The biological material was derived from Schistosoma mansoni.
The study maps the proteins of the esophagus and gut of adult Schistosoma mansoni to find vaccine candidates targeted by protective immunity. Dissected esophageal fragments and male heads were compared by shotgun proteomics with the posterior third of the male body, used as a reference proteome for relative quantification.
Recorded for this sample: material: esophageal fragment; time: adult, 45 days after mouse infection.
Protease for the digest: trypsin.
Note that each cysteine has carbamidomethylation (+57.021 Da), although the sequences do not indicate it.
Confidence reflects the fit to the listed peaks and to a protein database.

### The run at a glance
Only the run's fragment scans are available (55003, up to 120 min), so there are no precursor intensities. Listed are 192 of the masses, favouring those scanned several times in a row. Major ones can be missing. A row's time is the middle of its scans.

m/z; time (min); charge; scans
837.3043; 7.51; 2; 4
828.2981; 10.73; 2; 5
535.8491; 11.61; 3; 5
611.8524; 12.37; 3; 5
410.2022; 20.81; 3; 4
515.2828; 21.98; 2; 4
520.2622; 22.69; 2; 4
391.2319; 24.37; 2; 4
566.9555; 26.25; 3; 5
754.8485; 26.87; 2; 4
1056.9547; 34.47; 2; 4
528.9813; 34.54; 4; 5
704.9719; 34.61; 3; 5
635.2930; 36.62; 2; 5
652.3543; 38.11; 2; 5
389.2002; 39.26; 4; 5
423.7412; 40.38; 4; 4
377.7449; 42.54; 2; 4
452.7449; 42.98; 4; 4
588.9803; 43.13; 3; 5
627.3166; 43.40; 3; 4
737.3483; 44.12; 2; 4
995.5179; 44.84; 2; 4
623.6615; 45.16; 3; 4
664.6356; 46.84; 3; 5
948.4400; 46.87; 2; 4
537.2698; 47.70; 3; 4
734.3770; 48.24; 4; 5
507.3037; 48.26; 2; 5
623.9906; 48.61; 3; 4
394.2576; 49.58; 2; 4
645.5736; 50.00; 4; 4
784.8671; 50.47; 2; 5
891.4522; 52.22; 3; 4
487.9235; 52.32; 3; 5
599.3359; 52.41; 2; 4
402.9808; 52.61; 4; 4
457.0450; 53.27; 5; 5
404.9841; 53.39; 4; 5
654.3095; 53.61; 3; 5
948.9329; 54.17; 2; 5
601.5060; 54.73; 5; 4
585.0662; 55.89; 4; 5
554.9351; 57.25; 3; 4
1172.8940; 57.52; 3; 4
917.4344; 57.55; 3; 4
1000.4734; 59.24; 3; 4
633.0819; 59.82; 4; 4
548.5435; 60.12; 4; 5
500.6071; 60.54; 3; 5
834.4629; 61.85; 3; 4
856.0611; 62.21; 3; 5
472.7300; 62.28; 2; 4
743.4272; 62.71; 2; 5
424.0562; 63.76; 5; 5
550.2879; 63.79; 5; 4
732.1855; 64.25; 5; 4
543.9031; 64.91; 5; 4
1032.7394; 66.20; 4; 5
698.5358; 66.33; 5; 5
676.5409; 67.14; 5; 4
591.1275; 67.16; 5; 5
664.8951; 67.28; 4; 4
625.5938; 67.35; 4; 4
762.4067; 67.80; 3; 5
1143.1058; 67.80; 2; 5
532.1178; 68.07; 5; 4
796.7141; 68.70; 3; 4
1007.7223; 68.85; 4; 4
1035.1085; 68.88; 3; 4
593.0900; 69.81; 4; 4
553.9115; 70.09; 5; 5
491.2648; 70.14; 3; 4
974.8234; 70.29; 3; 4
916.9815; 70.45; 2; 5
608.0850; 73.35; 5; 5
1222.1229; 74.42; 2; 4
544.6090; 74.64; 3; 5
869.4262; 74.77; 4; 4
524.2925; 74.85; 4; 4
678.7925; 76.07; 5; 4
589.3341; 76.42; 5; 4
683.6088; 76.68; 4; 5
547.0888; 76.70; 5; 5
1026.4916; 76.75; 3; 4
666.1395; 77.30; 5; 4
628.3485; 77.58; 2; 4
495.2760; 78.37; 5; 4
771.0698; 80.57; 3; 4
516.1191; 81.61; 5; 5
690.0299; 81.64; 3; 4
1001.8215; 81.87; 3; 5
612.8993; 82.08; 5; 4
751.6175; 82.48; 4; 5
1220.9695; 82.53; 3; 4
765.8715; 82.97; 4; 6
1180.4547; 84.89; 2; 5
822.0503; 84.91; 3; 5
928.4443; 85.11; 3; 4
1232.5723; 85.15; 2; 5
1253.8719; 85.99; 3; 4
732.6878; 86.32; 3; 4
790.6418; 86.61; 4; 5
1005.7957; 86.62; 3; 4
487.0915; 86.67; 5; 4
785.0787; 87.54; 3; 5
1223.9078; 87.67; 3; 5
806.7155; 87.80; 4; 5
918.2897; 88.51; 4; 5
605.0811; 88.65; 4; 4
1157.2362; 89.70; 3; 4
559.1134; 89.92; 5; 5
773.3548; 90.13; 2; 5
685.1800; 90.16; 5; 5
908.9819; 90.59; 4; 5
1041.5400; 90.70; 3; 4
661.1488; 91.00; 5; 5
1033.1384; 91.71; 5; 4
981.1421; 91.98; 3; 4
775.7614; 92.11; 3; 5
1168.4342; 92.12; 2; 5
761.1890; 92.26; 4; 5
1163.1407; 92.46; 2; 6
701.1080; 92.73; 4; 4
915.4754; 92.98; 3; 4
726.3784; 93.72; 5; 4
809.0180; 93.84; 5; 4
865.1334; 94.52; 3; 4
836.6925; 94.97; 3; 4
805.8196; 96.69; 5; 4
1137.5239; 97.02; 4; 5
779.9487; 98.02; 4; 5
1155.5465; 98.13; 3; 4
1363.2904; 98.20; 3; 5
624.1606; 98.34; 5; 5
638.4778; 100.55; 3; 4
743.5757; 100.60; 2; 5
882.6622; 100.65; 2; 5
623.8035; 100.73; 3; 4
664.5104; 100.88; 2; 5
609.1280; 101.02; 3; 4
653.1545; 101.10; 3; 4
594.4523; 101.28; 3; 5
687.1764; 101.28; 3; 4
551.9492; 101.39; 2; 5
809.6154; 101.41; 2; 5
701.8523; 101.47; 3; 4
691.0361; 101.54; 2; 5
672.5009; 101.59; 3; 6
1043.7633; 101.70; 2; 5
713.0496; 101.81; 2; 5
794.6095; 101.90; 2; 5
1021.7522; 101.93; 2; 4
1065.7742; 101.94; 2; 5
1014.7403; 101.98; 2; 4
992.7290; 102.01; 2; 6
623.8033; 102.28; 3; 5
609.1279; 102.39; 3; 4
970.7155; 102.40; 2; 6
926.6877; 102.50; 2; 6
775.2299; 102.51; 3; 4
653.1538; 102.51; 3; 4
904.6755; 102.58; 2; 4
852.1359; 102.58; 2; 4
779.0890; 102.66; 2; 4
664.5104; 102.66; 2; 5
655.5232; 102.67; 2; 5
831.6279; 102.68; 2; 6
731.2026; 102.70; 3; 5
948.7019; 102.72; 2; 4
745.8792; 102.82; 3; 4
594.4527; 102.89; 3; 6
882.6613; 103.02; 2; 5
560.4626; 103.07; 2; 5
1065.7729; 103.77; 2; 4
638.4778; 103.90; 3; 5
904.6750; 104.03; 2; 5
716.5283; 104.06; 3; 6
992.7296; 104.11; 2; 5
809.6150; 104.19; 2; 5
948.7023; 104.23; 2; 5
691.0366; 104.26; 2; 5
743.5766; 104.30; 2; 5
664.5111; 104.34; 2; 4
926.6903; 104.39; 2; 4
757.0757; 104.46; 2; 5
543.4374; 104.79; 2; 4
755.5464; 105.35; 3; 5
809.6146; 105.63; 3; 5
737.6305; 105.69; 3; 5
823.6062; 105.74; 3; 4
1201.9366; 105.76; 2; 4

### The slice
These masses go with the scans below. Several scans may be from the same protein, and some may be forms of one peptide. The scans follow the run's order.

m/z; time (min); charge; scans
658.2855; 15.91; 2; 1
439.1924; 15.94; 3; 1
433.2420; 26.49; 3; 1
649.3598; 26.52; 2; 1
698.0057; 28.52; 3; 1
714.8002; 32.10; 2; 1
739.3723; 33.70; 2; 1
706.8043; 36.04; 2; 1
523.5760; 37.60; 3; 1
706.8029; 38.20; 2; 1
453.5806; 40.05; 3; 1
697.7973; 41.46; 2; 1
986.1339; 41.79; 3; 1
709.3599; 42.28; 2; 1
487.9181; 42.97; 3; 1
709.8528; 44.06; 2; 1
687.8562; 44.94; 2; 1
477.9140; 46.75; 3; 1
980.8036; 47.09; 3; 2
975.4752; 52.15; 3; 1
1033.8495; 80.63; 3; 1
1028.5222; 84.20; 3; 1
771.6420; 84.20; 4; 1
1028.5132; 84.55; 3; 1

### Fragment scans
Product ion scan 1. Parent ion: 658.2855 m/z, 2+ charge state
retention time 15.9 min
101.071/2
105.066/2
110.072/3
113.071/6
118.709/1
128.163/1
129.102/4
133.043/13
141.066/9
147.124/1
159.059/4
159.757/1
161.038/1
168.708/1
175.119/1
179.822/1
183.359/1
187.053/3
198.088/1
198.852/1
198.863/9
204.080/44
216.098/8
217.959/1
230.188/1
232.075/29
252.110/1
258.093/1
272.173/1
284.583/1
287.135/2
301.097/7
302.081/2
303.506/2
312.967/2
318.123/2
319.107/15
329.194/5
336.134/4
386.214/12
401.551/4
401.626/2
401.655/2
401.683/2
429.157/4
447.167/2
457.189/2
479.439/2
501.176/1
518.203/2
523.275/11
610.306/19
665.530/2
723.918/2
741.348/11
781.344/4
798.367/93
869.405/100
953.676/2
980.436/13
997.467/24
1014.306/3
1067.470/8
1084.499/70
Peaks accounted for:
  175.119 y1
  272.173 y2
  329.194 y3
  386.214 y4
  523.275 y5
  610.306 y6
  741.348 y7
  798.367 y8
  869.405 y9
  997.467 y10
  1084.499 y11
  232.075 b2
  319.107 b3
  447.167 b4
  518.203 b5
  781.344 y8-NH3
  980.436 y10-NH3
  1067.470 y11-NH3
  301.097 b3-H2O
  429.157 b4-H2O
  501.176 b5-NH3
  133.043 a1
  204.080 a2
  198.088 internal SQ-H2O
  216.098 internal SQ
  252.110 internal HGG
  287.135 internal ASQ
  101.071 imm. Q
  110.072 imm. H
Candidate sequences:
1. CASQAGMSHGGPR (99%)
From: Calponin (G4LUS0)

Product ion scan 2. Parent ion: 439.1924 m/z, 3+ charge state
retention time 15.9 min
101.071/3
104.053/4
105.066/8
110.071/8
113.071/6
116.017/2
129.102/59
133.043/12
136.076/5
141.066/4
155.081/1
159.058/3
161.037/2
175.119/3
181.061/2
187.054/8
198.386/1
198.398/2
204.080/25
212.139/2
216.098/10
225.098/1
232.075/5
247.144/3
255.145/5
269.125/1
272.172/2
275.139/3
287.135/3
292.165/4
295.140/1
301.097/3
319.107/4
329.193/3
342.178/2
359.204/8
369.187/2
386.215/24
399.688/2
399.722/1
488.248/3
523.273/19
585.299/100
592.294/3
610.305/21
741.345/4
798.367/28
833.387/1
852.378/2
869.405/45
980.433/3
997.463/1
Same neutral mass as scan 1, in a different charge state and at about the same time. The peaks in common include scan 1's y3, y4, y5, y6, y7, y8, y9 and y10.
Peaks accounted for:
  175.119 y1
  272.172 y2
  329.193 y3
  386.215 y4
  523.273 y5
  610.305 y6
  741.345 y7
  798.367 y8
  399.688 y8++
  869.405 y9
  997.463 y10
  232.075 b2
  319.107 b3
  255.145 y2-NH3
  369.187 y4-NH3
  592.294 y6-H2O
  852.378 y9-NH3
  980.433 y10-NH3
  301.097 b3-H2O
  133.043 a1
  204.080 a2
  155.081 internal GP
  216.098 internal SQ
  225.098 internal SH
  269.125 internal ASQ-H2O
  287.135 internal ASQ
  101.071 imm. Q
  104.053 imm. M
  110.071 imm. H
Candidate sequences:
1. CASQAGMSHGGPR (99%)
From: Calponin (G4LUS0)

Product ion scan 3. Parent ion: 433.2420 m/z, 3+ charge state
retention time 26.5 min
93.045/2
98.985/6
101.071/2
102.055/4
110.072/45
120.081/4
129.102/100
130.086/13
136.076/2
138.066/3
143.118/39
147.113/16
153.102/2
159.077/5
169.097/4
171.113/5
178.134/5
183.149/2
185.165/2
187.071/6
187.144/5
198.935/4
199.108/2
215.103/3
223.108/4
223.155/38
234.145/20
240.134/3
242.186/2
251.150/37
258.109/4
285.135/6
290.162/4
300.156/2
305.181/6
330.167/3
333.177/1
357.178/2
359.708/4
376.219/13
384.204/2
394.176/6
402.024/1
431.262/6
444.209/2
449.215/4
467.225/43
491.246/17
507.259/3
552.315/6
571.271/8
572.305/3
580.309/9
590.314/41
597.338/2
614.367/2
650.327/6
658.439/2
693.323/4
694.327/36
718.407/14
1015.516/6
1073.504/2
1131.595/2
Peaks accounted for:
  147.113 y1
  234.145 y2
  305.181 y3
  376.219 y4
  491.246 y5
  590.314 y6
  718.407 y7
  359.708 y7++
  251.150 b2
  467.225 b4
  580.309 b5
  129.102 y1-H2O
  130.086 y1-NH3
  572.305 y6-H2O
  449.215 b4-H2O
  223.155 a2
  552.315 a5
  159.077 internal AS
  187.071 internal DA
  215.103 internal VD
  242.186 internal IK
  258.109 internal DAA
  330.167 internal ITD
  110.072 imm. H
Candidate sequences:
1. HITDIKVDAASK (99%)
From: Calponin (G4LUS0)
Probably mixed in: GIGEICSK (2+), giving b2 171.113, b4 357.178, y3 394.176, y4 507.259, y6 693.323

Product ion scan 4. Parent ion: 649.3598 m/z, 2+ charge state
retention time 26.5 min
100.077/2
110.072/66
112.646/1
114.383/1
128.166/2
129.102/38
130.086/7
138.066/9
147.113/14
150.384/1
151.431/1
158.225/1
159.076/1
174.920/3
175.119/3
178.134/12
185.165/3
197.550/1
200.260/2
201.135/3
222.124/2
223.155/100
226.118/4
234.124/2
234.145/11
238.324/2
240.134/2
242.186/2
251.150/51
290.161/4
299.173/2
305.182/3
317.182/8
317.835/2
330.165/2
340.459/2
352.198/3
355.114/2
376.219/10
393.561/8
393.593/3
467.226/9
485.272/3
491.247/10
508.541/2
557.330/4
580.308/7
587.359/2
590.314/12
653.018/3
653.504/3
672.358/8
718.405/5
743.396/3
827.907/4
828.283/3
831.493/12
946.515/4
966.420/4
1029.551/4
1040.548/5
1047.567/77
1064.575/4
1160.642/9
The same neutral mass as scan 3, in a different charge state and at about the same time. The peaks in common include scan 3's b5, y1, y2, y3, y4, y5, y6 and y7.
Peaks accounted for:
  147.113 y1
  234.145 y2
  305.182 y3
  376.219 y4
  491.247 y5
  590.314 y6
  718.405 y7
  831.493 y8
  946.515 y9
  1047.567 y10
  1160.642 y11
  251.150 b2
  352.198 b3
  467.226 b4
  580.308 b5
  1064.575 b10
  129.102 y1-H2O
  130.086 y1-NH3
  1029.551 y10-H2O
  223.155 a2
  159.076 internal AS
  242.186 internal IK
  330.165 internal ITD
  110.072 imm. H
Candidate sequences:
1. HITDIKVDAASK (99%)
From: Calponin (G4LUS0)

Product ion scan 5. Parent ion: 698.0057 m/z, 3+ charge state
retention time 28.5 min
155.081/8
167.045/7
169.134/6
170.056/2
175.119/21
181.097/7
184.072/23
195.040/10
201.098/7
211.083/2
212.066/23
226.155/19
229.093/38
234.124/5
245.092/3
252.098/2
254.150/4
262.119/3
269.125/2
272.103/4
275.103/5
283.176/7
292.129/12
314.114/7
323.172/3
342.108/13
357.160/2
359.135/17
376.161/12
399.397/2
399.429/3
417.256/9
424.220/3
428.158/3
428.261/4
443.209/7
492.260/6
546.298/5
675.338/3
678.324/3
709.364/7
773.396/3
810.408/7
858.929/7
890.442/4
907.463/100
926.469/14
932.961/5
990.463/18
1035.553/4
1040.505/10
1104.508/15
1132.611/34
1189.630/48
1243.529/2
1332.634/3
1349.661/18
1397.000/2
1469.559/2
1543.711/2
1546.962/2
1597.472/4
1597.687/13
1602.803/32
Peaks accounted for:
  175.119 y1
  417.256 y3
  546.298 y4
  709.364 y5
  810.408 y6
  907.463 y7
  1035.553 y8
  1132.611 y9
  1189.630 y10
  1349.661 y11
  675.338 y11++
  773.396 y13++
  1602.803 y14
  858.929 y15++
  229.093 b2
  376.161 b3
  890.442 y7-NH3
  1332.634 y11-NH3
  211.083 b2-H2O
  212.066 b2-NH3
  359.135 b3-NH3
  201.098 a2
  155.081 internal GP
  226.155 internal PK
  234.124 internal NF-CO
  254.150 internal GPV
  262.119 internal NF
  269.125 internal NGP
  283.176 internal GPK
  357.160 internal PVC
  443.209 internal CGPK
Candidate sequences:
1. NNFNGPVCGPKPTYENKR (99%)
From: Calponin (G4LUS0)

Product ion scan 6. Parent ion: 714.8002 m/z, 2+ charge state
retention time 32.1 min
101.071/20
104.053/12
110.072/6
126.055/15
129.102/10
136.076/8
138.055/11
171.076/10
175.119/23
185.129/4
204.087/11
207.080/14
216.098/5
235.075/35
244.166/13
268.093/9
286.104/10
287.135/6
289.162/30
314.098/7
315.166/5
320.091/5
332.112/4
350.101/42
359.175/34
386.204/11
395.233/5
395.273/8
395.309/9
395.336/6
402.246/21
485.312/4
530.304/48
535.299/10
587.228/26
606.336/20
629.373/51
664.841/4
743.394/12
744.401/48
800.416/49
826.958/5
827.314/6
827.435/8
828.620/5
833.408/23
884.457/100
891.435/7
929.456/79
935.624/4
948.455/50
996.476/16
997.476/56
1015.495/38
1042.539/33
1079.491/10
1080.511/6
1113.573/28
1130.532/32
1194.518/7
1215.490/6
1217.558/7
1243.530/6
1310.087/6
Peaks accounted for:
  175.119 y1
  289.162 y2
  402.246 y3
  530.304 y4
  629.373 y5
  744.401 y6
  891.435 y7
  948.455 y8
  1079.491 y9
  1194.518 y10
  235.075 b2
  350.101 b3
  827.435 y7-CH4SO
  884.457 y8-CH4SO
  1015.495 y9-CH4SO
  1130.532 y10-CH4SO
  1217.558 y11-CH4SO
  171.076 b2-CH4SO
  286.104 b3-CH4SO
  207.080 a2
  320.091 internal GM(+15.99)D
  101.071 imm. Q
  104.053 imm. M
Candidate sequences:
1. M(+15.99)SDMGM(+15.99)DVQINR (99%)
From: Calponin (G4LUS0)
Probably mixed in: VSQAIEGHAAAFAR (2+), giving b3 315.166, b4 386.204, y5 535.299, y6 606.336, y7 743.394, y8 800.416, y9 929.456, y10 1042.539, y11 1113.573

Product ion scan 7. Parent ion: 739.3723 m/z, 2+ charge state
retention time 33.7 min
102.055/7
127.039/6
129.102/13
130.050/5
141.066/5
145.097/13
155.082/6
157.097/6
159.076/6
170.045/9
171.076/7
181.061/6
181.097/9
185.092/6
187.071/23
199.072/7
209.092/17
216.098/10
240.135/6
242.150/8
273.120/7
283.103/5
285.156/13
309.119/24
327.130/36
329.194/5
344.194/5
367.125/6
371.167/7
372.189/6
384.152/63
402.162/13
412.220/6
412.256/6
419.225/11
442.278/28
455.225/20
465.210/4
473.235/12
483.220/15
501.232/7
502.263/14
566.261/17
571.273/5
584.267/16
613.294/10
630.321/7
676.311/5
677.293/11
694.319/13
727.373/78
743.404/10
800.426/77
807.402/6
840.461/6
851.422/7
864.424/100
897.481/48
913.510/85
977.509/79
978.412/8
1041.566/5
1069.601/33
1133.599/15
Peaks accounted for:
  419.225 y4
  566.261 y5
  694.319 y6
  807.402 y7
  864.424 y8
  977.509 y9
  1133.599 y11
  402.162 b4
  501.232 b5
  129.102 y1-H2O
  344.194 y3-H2O
  502.263 y5-CH4SO
  630.321 y6-CH4SO
  676.311 y6-H2O
  677.293 y6-NH3
  743.404 y7-CH4SO
  800.426 y8-CH4SO
  913.510 y9-CH4SO
  1069.601 y11-CH4SO
  199.072 b2-H2O
  327.130 b3-H2O
  384.152 b4-H2O
  483.220 b5-H2O
  102.055 a1
  473.235 a5
  273.120 internal SQG
  285.156 internal QGV
  372.189 internal SQGV
  412.256 internal IGLQ
Candidate sequences:
1. ESQGVIGLQM(+15.99)GTNK (99%)
From: Calponin (G4LUS0)

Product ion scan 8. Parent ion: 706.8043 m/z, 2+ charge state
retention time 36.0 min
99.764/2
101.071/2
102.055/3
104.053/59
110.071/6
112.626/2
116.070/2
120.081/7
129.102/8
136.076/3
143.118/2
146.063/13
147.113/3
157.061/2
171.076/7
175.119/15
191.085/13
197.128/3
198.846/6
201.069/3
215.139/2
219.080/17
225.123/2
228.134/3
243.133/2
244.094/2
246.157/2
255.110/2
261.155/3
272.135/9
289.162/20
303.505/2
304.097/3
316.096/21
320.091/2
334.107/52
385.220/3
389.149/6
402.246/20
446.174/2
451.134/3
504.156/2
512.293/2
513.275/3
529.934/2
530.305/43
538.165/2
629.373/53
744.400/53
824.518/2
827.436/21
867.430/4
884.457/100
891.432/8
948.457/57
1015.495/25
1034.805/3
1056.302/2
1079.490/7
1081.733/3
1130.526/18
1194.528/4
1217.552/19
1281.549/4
Compared with scan 6, this peptide measures about 15.99 Da lighter. Recurring here: scan 6's y3, y4, y5, y6, y7, y8, y9 and y10. Moved by the same mass: scan 6's b2 to 219.080, b3 to 334.107.
Peaks accounted for:
  175.119 y1
  289.162 y2
  402.246 y3
  530.305 y4
  629.373 y5
  744.400 y6
  891.432 y7
  948.457 y8
  1079.490 y9
  1194.528 y10
  1281.549 y11
  219.080 b2
  334.107 b3
  272.135 y2-NH3
  385.220 y3-NH3
  512.293 y4-H2O
  513.275 y4-NH3
  827.436 y7-CH4SO
  884.457 y8-CH4SO
  1015.495 y9-CH4SO
  1130.526 y10-CH4SO
  1217.552 y11-CH4SO
  201.069 b2-H2O
  316.096 b3-H2O
  504.156 b5-H2O
  191.085 a2
  228.134 internal VQ
  304.097 internal DMG
  320.091 internal GM(+15.99)D
  451.134 internal DMGM(+15.99)
  101.071 imm. Q
  104.053 imm. M
Candidate sequences:
1. MSDMGM(+15.99)DVQINR (99%)
From: Calponin (G4LUS0)

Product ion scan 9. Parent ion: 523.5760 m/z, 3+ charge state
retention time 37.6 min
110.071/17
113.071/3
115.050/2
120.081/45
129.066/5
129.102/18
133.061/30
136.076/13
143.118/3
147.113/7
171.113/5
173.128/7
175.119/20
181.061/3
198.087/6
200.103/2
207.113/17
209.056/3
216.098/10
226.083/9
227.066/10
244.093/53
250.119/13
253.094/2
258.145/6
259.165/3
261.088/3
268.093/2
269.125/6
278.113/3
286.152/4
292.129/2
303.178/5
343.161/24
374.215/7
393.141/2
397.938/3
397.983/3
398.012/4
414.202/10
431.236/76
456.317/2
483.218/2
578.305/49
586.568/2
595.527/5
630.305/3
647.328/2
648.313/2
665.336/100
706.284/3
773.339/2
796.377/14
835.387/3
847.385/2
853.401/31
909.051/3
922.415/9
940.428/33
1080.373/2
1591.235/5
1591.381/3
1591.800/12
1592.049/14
Peaks accounted for:
  175.119 y1
  303.178 y2
  374.215 y3
  431.236 y4
  578.305 y5
  665.336 y6
  796.377 y7
  853.401 y8
  940.428 y9
  244.093 b2
  343.161 b3
  414.202 b4
  773.339 b8
  286.152 y2-NH3
  647.328 y6-H2O
  648.313 y6-NH3
  835.387 y8-H2O
  922.415 y9-H2O
  226.083 b2-H2O
  227.066 b2-NH3
  483.218 b5-H2O
  216.098 a2
  129.066 internal GA
  143.118 internal VA-CO
  171.113 internal VA
  200.103 internal AQ
  258.145 internal VAS
  292.129 internal SFG
  120.081 imm. F
Candidate sequences:
1. DQVASQSGMSFGAQR (99%)
From: Calponin (G4LUS0)

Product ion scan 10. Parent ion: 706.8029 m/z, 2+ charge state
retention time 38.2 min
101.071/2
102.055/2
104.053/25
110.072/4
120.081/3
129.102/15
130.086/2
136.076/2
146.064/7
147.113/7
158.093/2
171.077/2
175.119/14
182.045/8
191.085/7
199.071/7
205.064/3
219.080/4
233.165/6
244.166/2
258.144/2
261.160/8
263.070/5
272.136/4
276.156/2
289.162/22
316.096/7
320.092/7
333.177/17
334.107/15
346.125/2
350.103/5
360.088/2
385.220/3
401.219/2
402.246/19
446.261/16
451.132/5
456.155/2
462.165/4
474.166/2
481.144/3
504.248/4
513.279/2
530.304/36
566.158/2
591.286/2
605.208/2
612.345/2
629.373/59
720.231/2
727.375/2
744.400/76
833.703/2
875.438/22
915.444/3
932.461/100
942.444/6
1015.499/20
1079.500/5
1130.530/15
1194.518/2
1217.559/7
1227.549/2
The same precursor as scan 8, but 2 min later. A modification may sit on another residue here, which would move the fragments between the two sites. The peaks in common include scan 8's y1, y2, y3, y4, y5, y6, y9 and y10.
Peaks accounted for:
  175.119 y1
  289.162 y2
  402.246 y3
  530.304 y4
  629.373 y5
  744.400 y6
  875.438 y7
  932.461 y8
  1079.500 y9
  1194.518 y10
  219.080 b2
  334.107 b3
  481.144 b4
  158.093 y1-NH3
  272.136 y2-NH3
  385.220 y3-NH3
  513.279 y4-NH3
  612.345 y5-NH3
  727.375 y6-NH3
  915.444 y8-NH3
  1015.499 y9-CH4SO
  1130.530 y10-CH4SO
  1217.559 y11-CH4SO
  316.096 b3-H2O
  474.166 b5-CH4SO
  605.208 b6-CH4SO
  720.231 b7-CH4SO
  191.085 a2
  205.064 internal M(+15.99)G
  263.070 internal DM(+15.99)
  320.092 internal DM(+15.99)G
  350.103 internal SDM(+15.99)
  451.132 internal DM(+15.99)GM
  101.071 imm. Q
  104.053 imm. M
Candidate sequences:
1. MSDM(+15.99)GMDVQINR (99%)
From: Calponin (G4LUS0)

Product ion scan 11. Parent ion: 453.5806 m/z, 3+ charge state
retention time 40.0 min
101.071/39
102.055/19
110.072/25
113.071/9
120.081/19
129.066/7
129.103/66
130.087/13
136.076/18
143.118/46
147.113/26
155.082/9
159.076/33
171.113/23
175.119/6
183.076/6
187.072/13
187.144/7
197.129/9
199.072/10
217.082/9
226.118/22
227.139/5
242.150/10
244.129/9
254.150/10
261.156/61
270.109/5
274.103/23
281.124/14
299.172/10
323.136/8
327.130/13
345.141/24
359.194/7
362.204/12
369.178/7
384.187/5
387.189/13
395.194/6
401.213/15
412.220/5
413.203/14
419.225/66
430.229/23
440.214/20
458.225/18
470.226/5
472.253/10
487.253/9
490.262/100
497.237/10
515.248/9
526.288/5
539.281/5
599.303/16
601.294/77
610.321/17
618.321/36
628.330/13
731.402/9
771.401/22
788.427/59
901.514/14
Peaks accounted for:
  147.113 y1
  261.156 y2
  362.204 y3
  419.225 y4
  490.262 y5
  618.321 y6
  731.402 y7
  788.427 y8
  901.514 y9
  159.076 b2
  345.141 b4
  458.225 b5
  628.330 b7
  129.103 y1-H2O
  130.087 y1-NH3
  244.129 y2-NH3
  401.213 y4-H2O
  472.253 y5-H2O
  601.294 y6-NH3
  771.401 y8-NH3
  270.109 b3-H2O
  327.130 b4-H2O
  440.214 b5-H2O
  610.321 b7-H2O
  430.229 a5
  129.066 internal AG
  143.118 internal GI-CO
  171.113 internal GI
  187.072 internal EG
  199.072 internal SE-H2O
  217.082 internal SE
  242.150 internal LQ
  274.103 internal SEG
  299.172 internal GLQ
  387.189 internal SEGI
  101.071 imm. Q
  102.055 imm. E
Candidate sequences:
1. ASEGIIGLQAGTNK (99%)
From: Calponin (G4LUS0)

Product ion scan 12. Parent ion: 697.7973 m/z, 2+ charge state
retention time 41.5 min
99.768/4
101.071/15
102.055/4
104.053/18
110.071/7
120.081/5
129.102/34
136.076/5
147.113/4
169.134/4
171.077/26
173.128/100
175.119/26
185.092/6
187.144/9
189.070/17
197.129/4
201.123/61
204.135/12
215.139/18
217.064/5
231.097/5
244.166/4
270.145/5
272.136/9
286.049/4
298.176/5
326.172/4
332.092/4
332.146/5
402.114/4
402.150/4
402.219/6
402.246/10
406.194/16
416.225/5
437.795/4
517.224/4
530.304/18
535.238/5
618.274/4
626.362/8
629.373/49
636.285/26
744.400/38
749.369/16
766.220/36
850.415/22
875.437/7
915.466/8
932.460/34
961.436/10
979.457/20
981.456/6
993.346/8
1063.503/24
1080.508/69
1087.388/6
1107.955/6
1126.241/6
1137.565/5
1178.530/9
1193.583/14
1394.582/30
Relative to scan 10, the neutral mass is about 18.01 Da lighter. Shared peaks include that scan's y1, y3, y4, y5, y6, y7 and y8.
Peaks accounted for:
  175.119 y1
  402.246 y3
  530.304 y4
  629.373 y5
  744.400 y6
  875.437 y7
  932.460 y8
  1063.503 y9
  1178.530 y10
  217.064 b2
  332.092 b3
  766.220 b7
  993.346 b9
  272.136 y2-NH3
  189.070 a2
  1394.582 prec
  101.071 imm. Q
  104.053 imm. M
Candidate sequences:
1. M(+15.99)S(-18.01)DMGMDVQINR (90%)
From: Calponin (G4LUS0)

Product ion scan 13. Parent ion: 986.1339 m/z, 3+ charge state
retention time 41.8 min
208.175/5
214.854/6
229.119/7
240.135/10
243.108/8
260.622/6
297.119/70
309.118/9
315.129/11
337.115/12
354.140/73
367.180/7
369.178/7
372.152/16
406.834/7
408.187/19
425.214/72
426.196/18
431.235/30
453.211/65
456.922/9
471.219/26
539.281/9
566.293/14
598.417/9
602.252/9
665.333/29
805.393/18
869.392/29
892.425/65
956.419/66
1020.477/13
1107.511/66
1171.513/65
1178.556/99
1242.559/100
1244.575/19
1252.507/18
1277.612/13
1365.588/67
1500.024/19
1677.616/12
Peaks accounted for:
  431.235 y4
  665.333 y6
  869.392 y8
  956.419 y9
  1171.513 y11
  1242.559 y12
  315.129 b3
  372.152 b4
  471.219 b5
  805.393 y8-CH4SO
  426.196 y8-H2O++
  892.425 y9-CH4SO
  1020.477 y10-CH4SO
  1107.511 y11-CH4SO
  1178.556 y12-CH4SO
  297.119 b3-H2O
  354.140 b4-H2O
  453.211 b5-H2O
  566.293 b6-H2O
  243.108 internal GQG
Candidate sequences:
1. EGQGVISLQM(+15.99)GAGKDQVASQSGM(+15.99)SFGAQR (90%)
From: Calponin (G4LUS0)

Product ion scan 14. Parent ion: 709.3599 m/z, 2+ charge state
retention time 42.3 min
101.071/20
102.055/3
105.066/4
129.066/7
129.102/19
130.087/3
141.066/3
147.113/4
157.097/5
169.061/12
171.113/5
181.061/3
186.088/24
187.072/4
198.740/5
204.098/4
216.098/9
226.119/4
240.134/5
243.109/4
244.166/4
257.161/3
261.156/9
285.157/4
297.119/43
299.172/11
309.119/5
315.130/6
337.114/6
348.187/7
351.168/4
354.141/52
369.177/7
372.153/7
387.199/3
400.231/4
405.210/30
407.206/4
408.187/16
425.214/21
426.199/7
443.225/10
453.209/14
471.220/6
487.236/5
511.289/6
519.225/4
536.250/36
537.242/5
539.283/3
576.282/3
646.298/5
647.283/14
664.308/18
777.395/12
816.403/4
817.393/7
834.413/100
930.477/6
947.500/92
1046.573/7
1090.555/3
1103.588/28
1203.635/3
Peaks accounted for:
  147.113 y1
  261.156 y2
  348.187 y3
  405.210 y4
  536.250 y5
  664.308 y6
  777.395 y7
  834.413 y8
  947.500 y9
  1046.573 y10
  1103.588 y11
  187.072 b2
  315.130 b3
  372.153 b4
  471.220 b5
  129.102 y1-H2O
  130.087 y1-NH3
  387.199 y4-H2O
  519.225 y5-NH3
  646.298 y6-H2O
  647.283 y6-NH3
  816.403 y8-H2O
  817.393 y8-NH3
  930.477 y9-NH3
  169.061 b2-H2O
  297.119 b3-H2O
  354.141 b4-H2O
  453.209 b5-H2O
  102.055 a1
  443.225 a5
  157.097 internal GV
  171.113 internal IG
  186.088 internal GQ
  243.109 internal GQG
  285.157 internal QGV
  299.172 internal GLQ
  101.071 imm. Q
Candidate sequences:
1. EGQGVIGLQMGSNK (99%)
From: Calponin (G4LUS0)

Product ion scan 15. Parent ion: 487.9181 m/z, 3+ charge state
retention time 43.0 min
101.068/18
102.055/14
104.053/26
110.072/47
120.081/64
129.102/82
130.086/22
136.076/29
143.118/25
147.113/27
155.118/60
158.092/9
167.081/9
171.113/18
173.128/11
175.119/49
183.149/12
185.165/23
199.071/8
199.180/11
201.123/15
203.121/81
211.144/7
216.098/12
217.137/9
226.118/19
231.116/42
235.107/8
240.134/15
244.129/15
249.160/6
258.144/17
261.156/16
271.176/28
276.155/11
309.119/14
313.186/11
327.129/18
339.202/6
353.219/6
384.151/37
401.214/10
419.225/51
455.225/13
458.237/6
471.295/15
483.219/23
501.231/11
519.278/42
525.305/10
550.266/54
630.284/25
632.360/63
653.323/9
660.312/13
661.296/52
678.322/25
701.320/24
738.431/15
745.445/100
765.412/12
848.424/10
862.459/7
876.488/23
Compared with scan 7, this peptide measures about 16.00 Da lighter. Shared peaks include scan 7's b5 and y4. Shifted by that mass: scan 7's y5 to 550.266, y6 to 678.322, y8 to 848.424.
Peaks accounted for:
  147.113 y1
  261.156 y2
  419.225 y4
  550.266 y5
  678.322 y6
  848.424 y8
  501.231 b5
  129.102 y1-H2O
  130.086 y1-NH3
  244.129 y2-NH3
  401.214 y4-H2O
  660.312 y6-H2O
  661.296 y6-NH3
  199.071 b2-H2O
  327.129 b3-H2O
  384.151 b4-H2O
  483.219 b5-H2O
  653.323 b7-H2O
  102.055 a1
  104.053 imm. M
Candidate sequences:
1. ESQGVIGLQMGTNK (99%)
From: Calponin (G4LUS0)

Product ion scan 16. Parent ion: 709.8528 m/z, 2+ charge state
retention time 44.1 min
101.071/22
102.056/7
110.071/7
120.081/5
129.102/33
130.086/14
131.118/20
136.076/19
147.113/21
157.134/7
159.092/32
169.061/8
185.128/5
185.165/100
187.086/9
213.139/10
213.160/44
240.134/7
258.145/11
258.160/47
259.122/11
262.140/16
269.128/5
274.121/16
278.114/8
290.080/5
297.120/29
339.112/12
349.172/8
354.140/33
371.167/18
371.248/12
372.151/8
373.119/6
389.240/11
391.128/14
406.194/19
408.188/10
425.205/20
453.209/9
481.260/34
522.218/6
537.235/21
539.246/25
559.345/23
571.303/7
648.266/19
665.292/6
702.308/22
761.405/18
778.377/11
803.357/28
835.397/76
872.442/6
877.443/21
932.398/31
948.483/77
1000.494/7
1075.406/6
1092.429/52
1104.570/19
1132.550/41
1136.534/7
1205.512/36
Relative to scan 14, this peptide measures about 0.99 Da heavier. Recurring here: that scan's b4 and y1. Moved by the same mass: that scan's y2 to 262.140, y3 to 349.172, y4 to 406.194, y5 to 537.235, y6 to 665.292.
Peaks accounted for:
  147.113 y1
  262.140 y2
  349.172 y3
  406.194 y4
  537.235 y5
  665.292 y6
  778.377 y7
  835.397 y8
  948.483 y9
  1104.570 y11
  372.151 b4
  129.102 y1-H2O
  130.086 y1-NH3
  648.266 y6-NH3
  169.061 b2-H2O
  297.120 b3-H2O
  354.140 b4-H2O
  453.209 b5-H2O
  102.056 a1
  391.128 internal MGSN(+0.98)
  101.071 imm. Q
Candidate sequences:
1. EGQGVIGLQMGSN(+0.98)K (99%)
From: Calponin (G4LUS0)

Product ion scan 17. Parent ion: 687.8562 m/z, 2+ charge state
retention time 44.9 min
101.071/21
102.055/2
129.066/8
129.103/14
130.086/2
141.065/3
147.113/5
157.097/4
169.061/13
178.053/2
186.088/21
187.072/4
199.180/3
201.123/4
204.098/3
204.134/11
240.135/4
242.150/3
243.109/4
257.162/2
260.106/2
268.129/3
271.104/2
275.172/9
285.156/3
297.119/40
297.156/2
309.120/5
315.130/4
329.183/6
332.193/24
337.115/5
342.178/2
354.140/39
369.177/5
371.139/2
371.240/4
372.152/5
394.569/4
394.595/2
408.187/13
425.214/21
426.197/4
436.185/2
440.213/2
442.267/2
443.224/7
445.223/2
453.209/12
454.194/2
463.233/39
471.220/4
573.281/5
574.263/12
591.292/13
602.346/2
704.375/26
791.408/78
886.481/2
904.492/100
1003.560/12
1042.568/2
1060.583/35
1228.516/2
Relative to scan 13, the neutral mass is about 1581.68 Da lighter. The peaks in common include that scan's b3, b4 and b5.
Peaks accounted for:
  147.113 y1
  204.134 y2
  275.172 y3
  332.193 y4
  463.233 y5
  591.292 y6
  704.375 y7
  791.408 y8
  904.492 y9
  1003.560 y10
  1060.583 y11
  187.072 b2
  315.130 b3
  372.152 b4
  471.220 b5
  129.103 y1-H2O
  130.086 y1-NH3
  257.162 y3-H2O
  574.263 y6-NH3
  886.481 y9-H2O
  1042.568 y11-H2O
  169.061 b2-H2O
  297.119 b3-H2O
  354.140 b4-H2O
  453.209 b5-H2O
  454.194 b5-NH3
  102.055 a1
  443.224 a5
  129.066 internal GA
  157.097 internal GV
  186.088 internal GQ
  201.123 internal IS
  242.150 internal LQ
  243.109 internal GQG
  260.106 internal QM
  285.156 internal QGV
  329.183 internal SLQ
  342.178 internal GQGV
  442.267 internal ISLQ
  101.071 imm. Q
Candidate sequences:
1. EGQGVISLQMGAGK (99%)
From: Calponin (G4LUS0)

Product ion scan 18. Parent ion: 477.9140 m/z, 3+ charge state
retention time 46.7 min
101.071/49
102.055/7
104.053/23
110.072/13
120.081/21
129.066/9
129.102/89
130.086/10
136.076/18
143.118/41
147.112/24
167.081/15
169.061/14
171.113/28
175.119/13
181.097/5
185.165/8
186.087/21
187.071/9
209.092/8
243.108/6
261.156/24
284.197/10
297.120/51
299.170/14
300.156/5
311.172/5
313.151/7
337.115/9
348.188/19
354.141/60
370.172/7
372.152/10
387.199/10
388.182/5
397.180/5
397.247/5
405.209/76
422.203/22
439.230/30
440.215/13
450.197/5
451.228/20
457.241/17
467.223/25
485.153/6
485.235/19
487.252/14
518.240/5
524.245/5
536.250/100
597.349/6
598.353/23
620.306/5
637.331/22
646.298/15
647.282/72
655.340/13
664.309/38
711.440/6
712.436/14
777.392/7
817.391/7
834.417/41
Peaks accounted for:
  147.112 y1
  261.156 y2
  348.188 y3
  405.209 y4
  536.250 y5
  664.309 y6
  777.392 y7
  834.417 y8
  187.071 b2
  372.152 b4
  485.235 b5
  655.340 b7
  129.102 y1-H2O
  130.086 y1-NH3
  387.199 y4-H2O
  388.182 y4-NH3
  518.240 y5-H2O
  646.298 y6-H2O
  647.282 y6-NH3
  817.391 y8-NH3
  169.061 b2-H2O
  297.120 b3-H2O
  354.141 b4-H2O
  467.223 b5-H2O
  637.331 b7-H2O
  102.055 a1
  457.241 a5
  143.118 internal GI-CO
  171.113 internal GI
  186.087 internal GQ
  243.108 internal GQG
  284.197 internal GII
  299.170 internal QGI
  101.071 imm. Q
  104.053 imm. M
Candidate sequences:
1. EGQGIIGLQMGSNK (99%)
From: Calponin (G4LUS0)

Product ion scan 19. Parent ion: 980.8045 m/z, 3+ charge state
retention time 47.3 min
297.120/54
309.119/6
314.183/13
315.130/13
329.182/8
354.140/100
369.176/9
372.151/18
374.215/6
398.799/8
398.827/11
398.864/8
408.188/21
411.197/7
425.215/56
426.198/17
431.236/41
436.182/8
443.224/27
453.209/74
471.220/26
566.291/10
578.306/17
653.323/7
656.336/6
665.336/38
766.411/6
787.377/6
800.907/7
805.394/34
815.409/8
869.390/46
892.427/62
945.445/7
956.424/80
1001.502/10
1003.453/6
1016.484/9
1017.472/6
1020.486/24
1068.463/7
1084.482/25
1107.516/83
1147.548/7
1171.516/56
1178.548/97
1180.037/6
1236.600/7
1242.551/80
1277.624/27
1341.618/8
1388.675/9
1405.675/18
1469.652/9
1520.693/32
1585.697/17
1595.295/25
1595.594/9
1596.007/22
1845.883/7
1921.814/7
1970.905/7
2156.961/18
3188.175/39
Compared with scan 13, this peptide measures about 15.99 Da lighter. Shared peaks include that scan's b4, b5, y4, y6, y8, y9, y11 and y12.
Peaks accounted for:
  374.215 y3
  431.236 y4
  578.306 y5
  665.336 y6
  869.390 y8
  956.424 y9
  1084.482 y10
  1171.516 y11
  1242.551 y12
  1341.618 y13
  2156.961 y21
  315.130 b3
  372.151 b4
  471.220 b5
  805.394 y8-CH4SO
  426.198 y8-H2O++
  892.427 y9-CH4SO
  1020.486 y10-CH4SO
  1107.516 y11-CH4SO
  1178.548 y12-CH4SO
  1277.624 y13-CH4SO
  1405.675 y14-CH4SO
  297.120 b3-H2O
  354.140 b4-H2O
  453.209 b5-H2O
  566.291 b6-H2O
  653.323 b7-H2O
  766.411 b8-H2O
  443.224 a5
  314.183 internal GAGK
  329.182 internal SLQ
Candidate sequences:
1. EGQGVISLQMGAGKDQVASQSGM(+15.99)SFGAQR (99%)
From: Calponin (G4LUS0)

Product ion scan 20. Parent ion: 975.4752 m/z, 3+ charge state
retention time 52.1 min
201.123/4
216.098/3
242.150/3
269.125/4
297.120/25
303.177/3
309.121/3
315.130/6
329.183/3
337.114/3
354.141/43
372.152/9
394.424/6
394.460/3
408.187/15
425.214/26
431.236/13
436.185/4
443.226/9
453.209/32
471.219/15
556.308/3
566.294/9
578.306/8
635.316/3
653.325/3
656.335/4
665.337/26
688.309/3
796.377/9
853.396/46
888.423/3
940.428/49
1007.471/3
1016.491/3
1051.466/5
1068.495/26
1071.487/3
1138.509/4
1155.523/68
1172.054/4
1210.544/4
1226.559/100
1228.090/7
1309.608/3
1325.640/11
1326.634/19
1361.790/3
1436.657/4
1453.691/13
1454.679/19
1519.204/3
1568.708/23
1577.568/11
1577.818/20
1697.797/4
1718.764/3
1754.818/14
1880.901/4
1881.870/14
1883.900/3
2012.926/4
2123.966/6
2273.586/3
Compared with scan 19, this peptide measures about 15.99 Da lighter. The peaks in common include that scan's b3, b4, b5, y4, y5 and y6. Shifted by that mass: scan 19's y8 to 853.396, y9 to 940.428, y10 to 1068.495, y11 to 1155.523, y12 to 1226.559.
Peaks accounted for:
  303.177 y2
  431.236 y4
  578.306 y5
  665.337 y6
  796.377 y7
  853.396 y8
  940.428 y9
  1068.495 y10
  1155.523 y11
  1226.559 y12
  1325.640 y13
  1453.691 y14
  1568.708 y15
  1881.870 y19
  2012.926 y20
  315.130 b3
  372.152 b4
  471.219 b5
  1051.466 y10-NH3
  1436.657 y14-NH3
  2123.966 y21-NH3
  297.120 b3-H2O
  354.141 b4-H2O
  453.209 b5-H2O
  566.294 b6-H2O
  653.325 b7-H2O
  443.226 a5
  201.123 internal IS
  216.098 internal SQ
  242.150 internal LQ
  329.183 internal SLQ
Candidate sequences:
1. EGQGVISLQMGAGKDQVASQSGMSFGAQR (99%)
From: Calponin (G4LUS0)

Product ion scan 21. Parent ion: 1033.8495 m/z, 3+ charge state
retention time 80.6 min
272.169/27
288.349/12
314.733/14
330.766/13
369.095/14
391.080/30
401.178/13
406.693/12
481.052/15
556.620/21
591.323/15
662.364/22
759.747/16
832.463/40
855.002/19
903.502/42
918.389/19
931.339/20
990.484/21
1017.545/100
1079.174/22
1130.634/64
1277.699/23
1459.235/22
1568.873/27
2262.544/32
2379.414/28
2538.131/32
Peaks accounted for:
  272.169 y2
  591.323 y5
  662.364 y6
  832.463 y8
  903.502 y9
  1017.545 y10
  1130.634 y11
  1277.699 y12
Candidate sequences:
1. ANTM(+15.99)TAPFKQMENIQTFLNAAVAYGVPR (60%)
2. ANTMTAPFKQM(+15.99)ENIQTFLNAAVAYGVPR (30%)
The site of the modification is ambiguous.
From: Calponin (G4LUS0)

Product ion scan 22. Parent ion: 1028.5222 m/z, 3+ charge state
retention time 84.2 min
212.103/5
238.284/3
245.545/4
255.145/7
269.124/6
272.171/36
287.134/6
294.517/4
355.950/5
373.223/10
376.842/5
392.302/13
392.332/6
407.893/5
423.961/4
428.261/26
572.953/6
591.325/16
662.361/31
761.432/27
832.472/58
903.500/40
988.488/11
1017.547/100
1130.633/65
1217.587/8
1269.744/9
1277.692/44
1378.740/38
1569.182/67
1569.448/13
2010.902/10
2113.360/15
Peaks accounted for:
  272.171 y2
  428.261 y4
  591.325 y5
  662.361 y6
  761.432 y7
  832.472 y8
  903.500 y9
  1017.547 y10
  1130.633 y11
  1277.692 y12
  1378.740 y13
  287.134 b3
  255.145 y2-NH3
  269.124 b3-H2O
  373.223 internal PFK
Candidate sequences:
1. ANTMTAPFKQMENIQTFLNAAVAYGVPR (90%)
From: Calponin (G4LUS0)

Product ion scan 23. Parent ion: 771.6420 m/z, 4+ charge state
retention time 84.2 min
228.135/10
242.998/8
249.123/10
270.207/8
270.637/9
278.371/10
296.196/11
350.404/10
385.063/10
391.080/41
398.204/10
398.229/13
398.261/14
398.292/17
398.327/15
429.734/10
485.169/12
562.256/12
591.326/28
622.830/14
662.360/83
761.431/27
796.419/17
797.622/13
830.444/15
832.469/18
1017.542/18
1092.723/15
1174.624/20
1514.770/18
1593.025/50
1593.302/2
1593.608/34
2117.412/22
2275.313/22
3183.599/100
Same neutral mass as scan 22, in a different charge state and at about the same time. The peaks in common include scan 22's y5, y6, y7, y8 and y10.
Peaks accounted for:
  591.326 y5
  662.360 y6
  761.431 y7
  832.469 y8
  1017.542 y10
Candidate sequences:
1. ANTMTAPFKQMENIQTFLNAAVAYGVPR (60%)
2. another sequence or form (40%)
From: Calponin (G4LUS0), if the peptide is right

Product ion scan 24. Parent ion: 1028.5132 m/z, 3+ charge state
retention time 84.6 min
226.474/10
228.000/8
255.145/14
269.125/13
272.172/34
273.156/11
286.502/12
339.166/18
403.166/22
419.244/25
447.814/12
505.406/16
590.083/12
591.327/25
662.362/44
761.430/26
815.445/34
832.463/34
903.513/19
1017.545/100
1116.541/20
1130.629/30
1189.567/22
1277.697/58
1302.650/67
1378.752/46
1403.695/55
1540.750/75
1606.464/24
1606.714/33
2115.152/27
The same precursor as scan 22 and at about the same time. Shared peaks include that scan's y6, y7, y8, y9, y10, y11, y12 and y13.
Peaks accounted for:
  272.172 y2
  591.327 y5
  662.362 y6
  761.430 y7
  832.463 y8
  903.513 y9
  1017.545 y10
  1130.629 y11
  1277.697 y12
  1378.752 y13
  255.145 y2-NH3
  815.445 y8-NH3
  269.125 b3-H2O
Candidate sequences:
1. ANTMTAPFKQMENIQTFLNAAVAYGVPR (90%)
From: Calponin (G4LUS0)

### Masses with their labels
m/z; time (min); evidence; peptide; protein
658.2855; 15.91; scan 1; CASQAGMSHGGPR; Calponin (G4LUS0)
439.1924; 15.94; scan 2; CASQAGMSHGGPR; Calponin (G4LUS0)
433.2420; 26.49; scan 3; HITDIKVDAASK; Calponin (G4LUS0)
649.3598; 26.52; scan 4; HITDIKVDAASK; Calponin (G4LUS0)
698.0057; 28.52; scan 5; NNFNGPVCGPKPTYENKR; Calponin (G4LUS0)
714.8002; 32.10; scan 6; M(+15.99)SDMGM(+15.99)DVQINR; Calponin (G4LUS0)
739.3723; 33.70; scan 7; ESQGVIGLQM(+15.99)GTNK; Calponin (G4LUS0)
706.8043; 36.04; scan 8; MSDMGM(+15.99)DVQINR; Calponin (G4LUS0)
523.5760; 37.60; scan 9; DQVASQSGMSFGAQR; Calponin (G4LUS0)
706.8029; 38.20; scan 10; MSDM(+15.99)GMDVQINR; Calponin (G4LUS0)
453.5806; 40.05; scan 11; ASEGIIGLQAGTNK; Calponin (G4LUS0)
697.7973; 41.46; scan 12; M(+15.99)S(-18.01)DMGMDVQINR; Calponin (G4LUS0)
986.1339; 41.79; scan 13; EGQGVISLQM(+15.99)GAGKDQVASQSGM(+15.99)SFGAQR; Calponin (G4LUS0)
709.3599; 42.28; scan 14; EGQGVIGLQMGSNK; Calponin (G4LUS0)
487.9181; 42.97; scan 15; ESQGVIGLQMGTNK; Calponin (G4LUS0)
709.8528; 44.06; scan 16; EGQGVIGLQMGSN(+0.98)K; Calponin (G4LUS0)
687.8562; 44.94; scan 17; EGQGVISLQMGAGK; Calponin (G4LUS0)
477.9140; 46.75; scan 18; EGQGIIGLQMGSNK; Calponin (G4LUS0)
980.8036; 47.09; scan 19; EGQGVISLQMGAGKDQVASQSGM(+15.99)SFGAQR; Calponin (G4LUS0)
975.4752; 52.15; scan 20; EGQGVISLQMGAGKDQVASQSGMSFGAQR; Calponin (G4LUS0)
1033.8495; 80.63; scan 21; ANTM(+15.99)TAPFKQMENIQTFLNAAVAYGVPR (site uncertain); Calponin (G4LUS0)
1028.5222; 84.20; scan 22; ANTMTAPFKQMENIQTFLNAAVAYGVPR; Calponin (G4LUS0)
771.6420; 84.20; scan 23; ANTMTAPFKQMENIQTFLNAAVAYGVPR (uncertain); Calponin (G4LUS0), if the peptide is right
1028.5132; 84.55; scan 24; ANTMTAPFKQMENIQTFLNAAVAYGVPR; Calponin (G4LUS0)

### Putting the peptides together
- Scans 1, 2, 3, 4, 5, 6, 7, 8, 9, 10, 11, 12, 13, 14, 15, 16, 17, 18, 19, 20, 21, 22 and 24: 12 peptides of Calponin (G4LUS0). These scans cover residues 5-16, 86-113, 145-162, 171-223, 249-262, 288-301 and 327-355 of its 361 residues. Scan 23 may belong here too.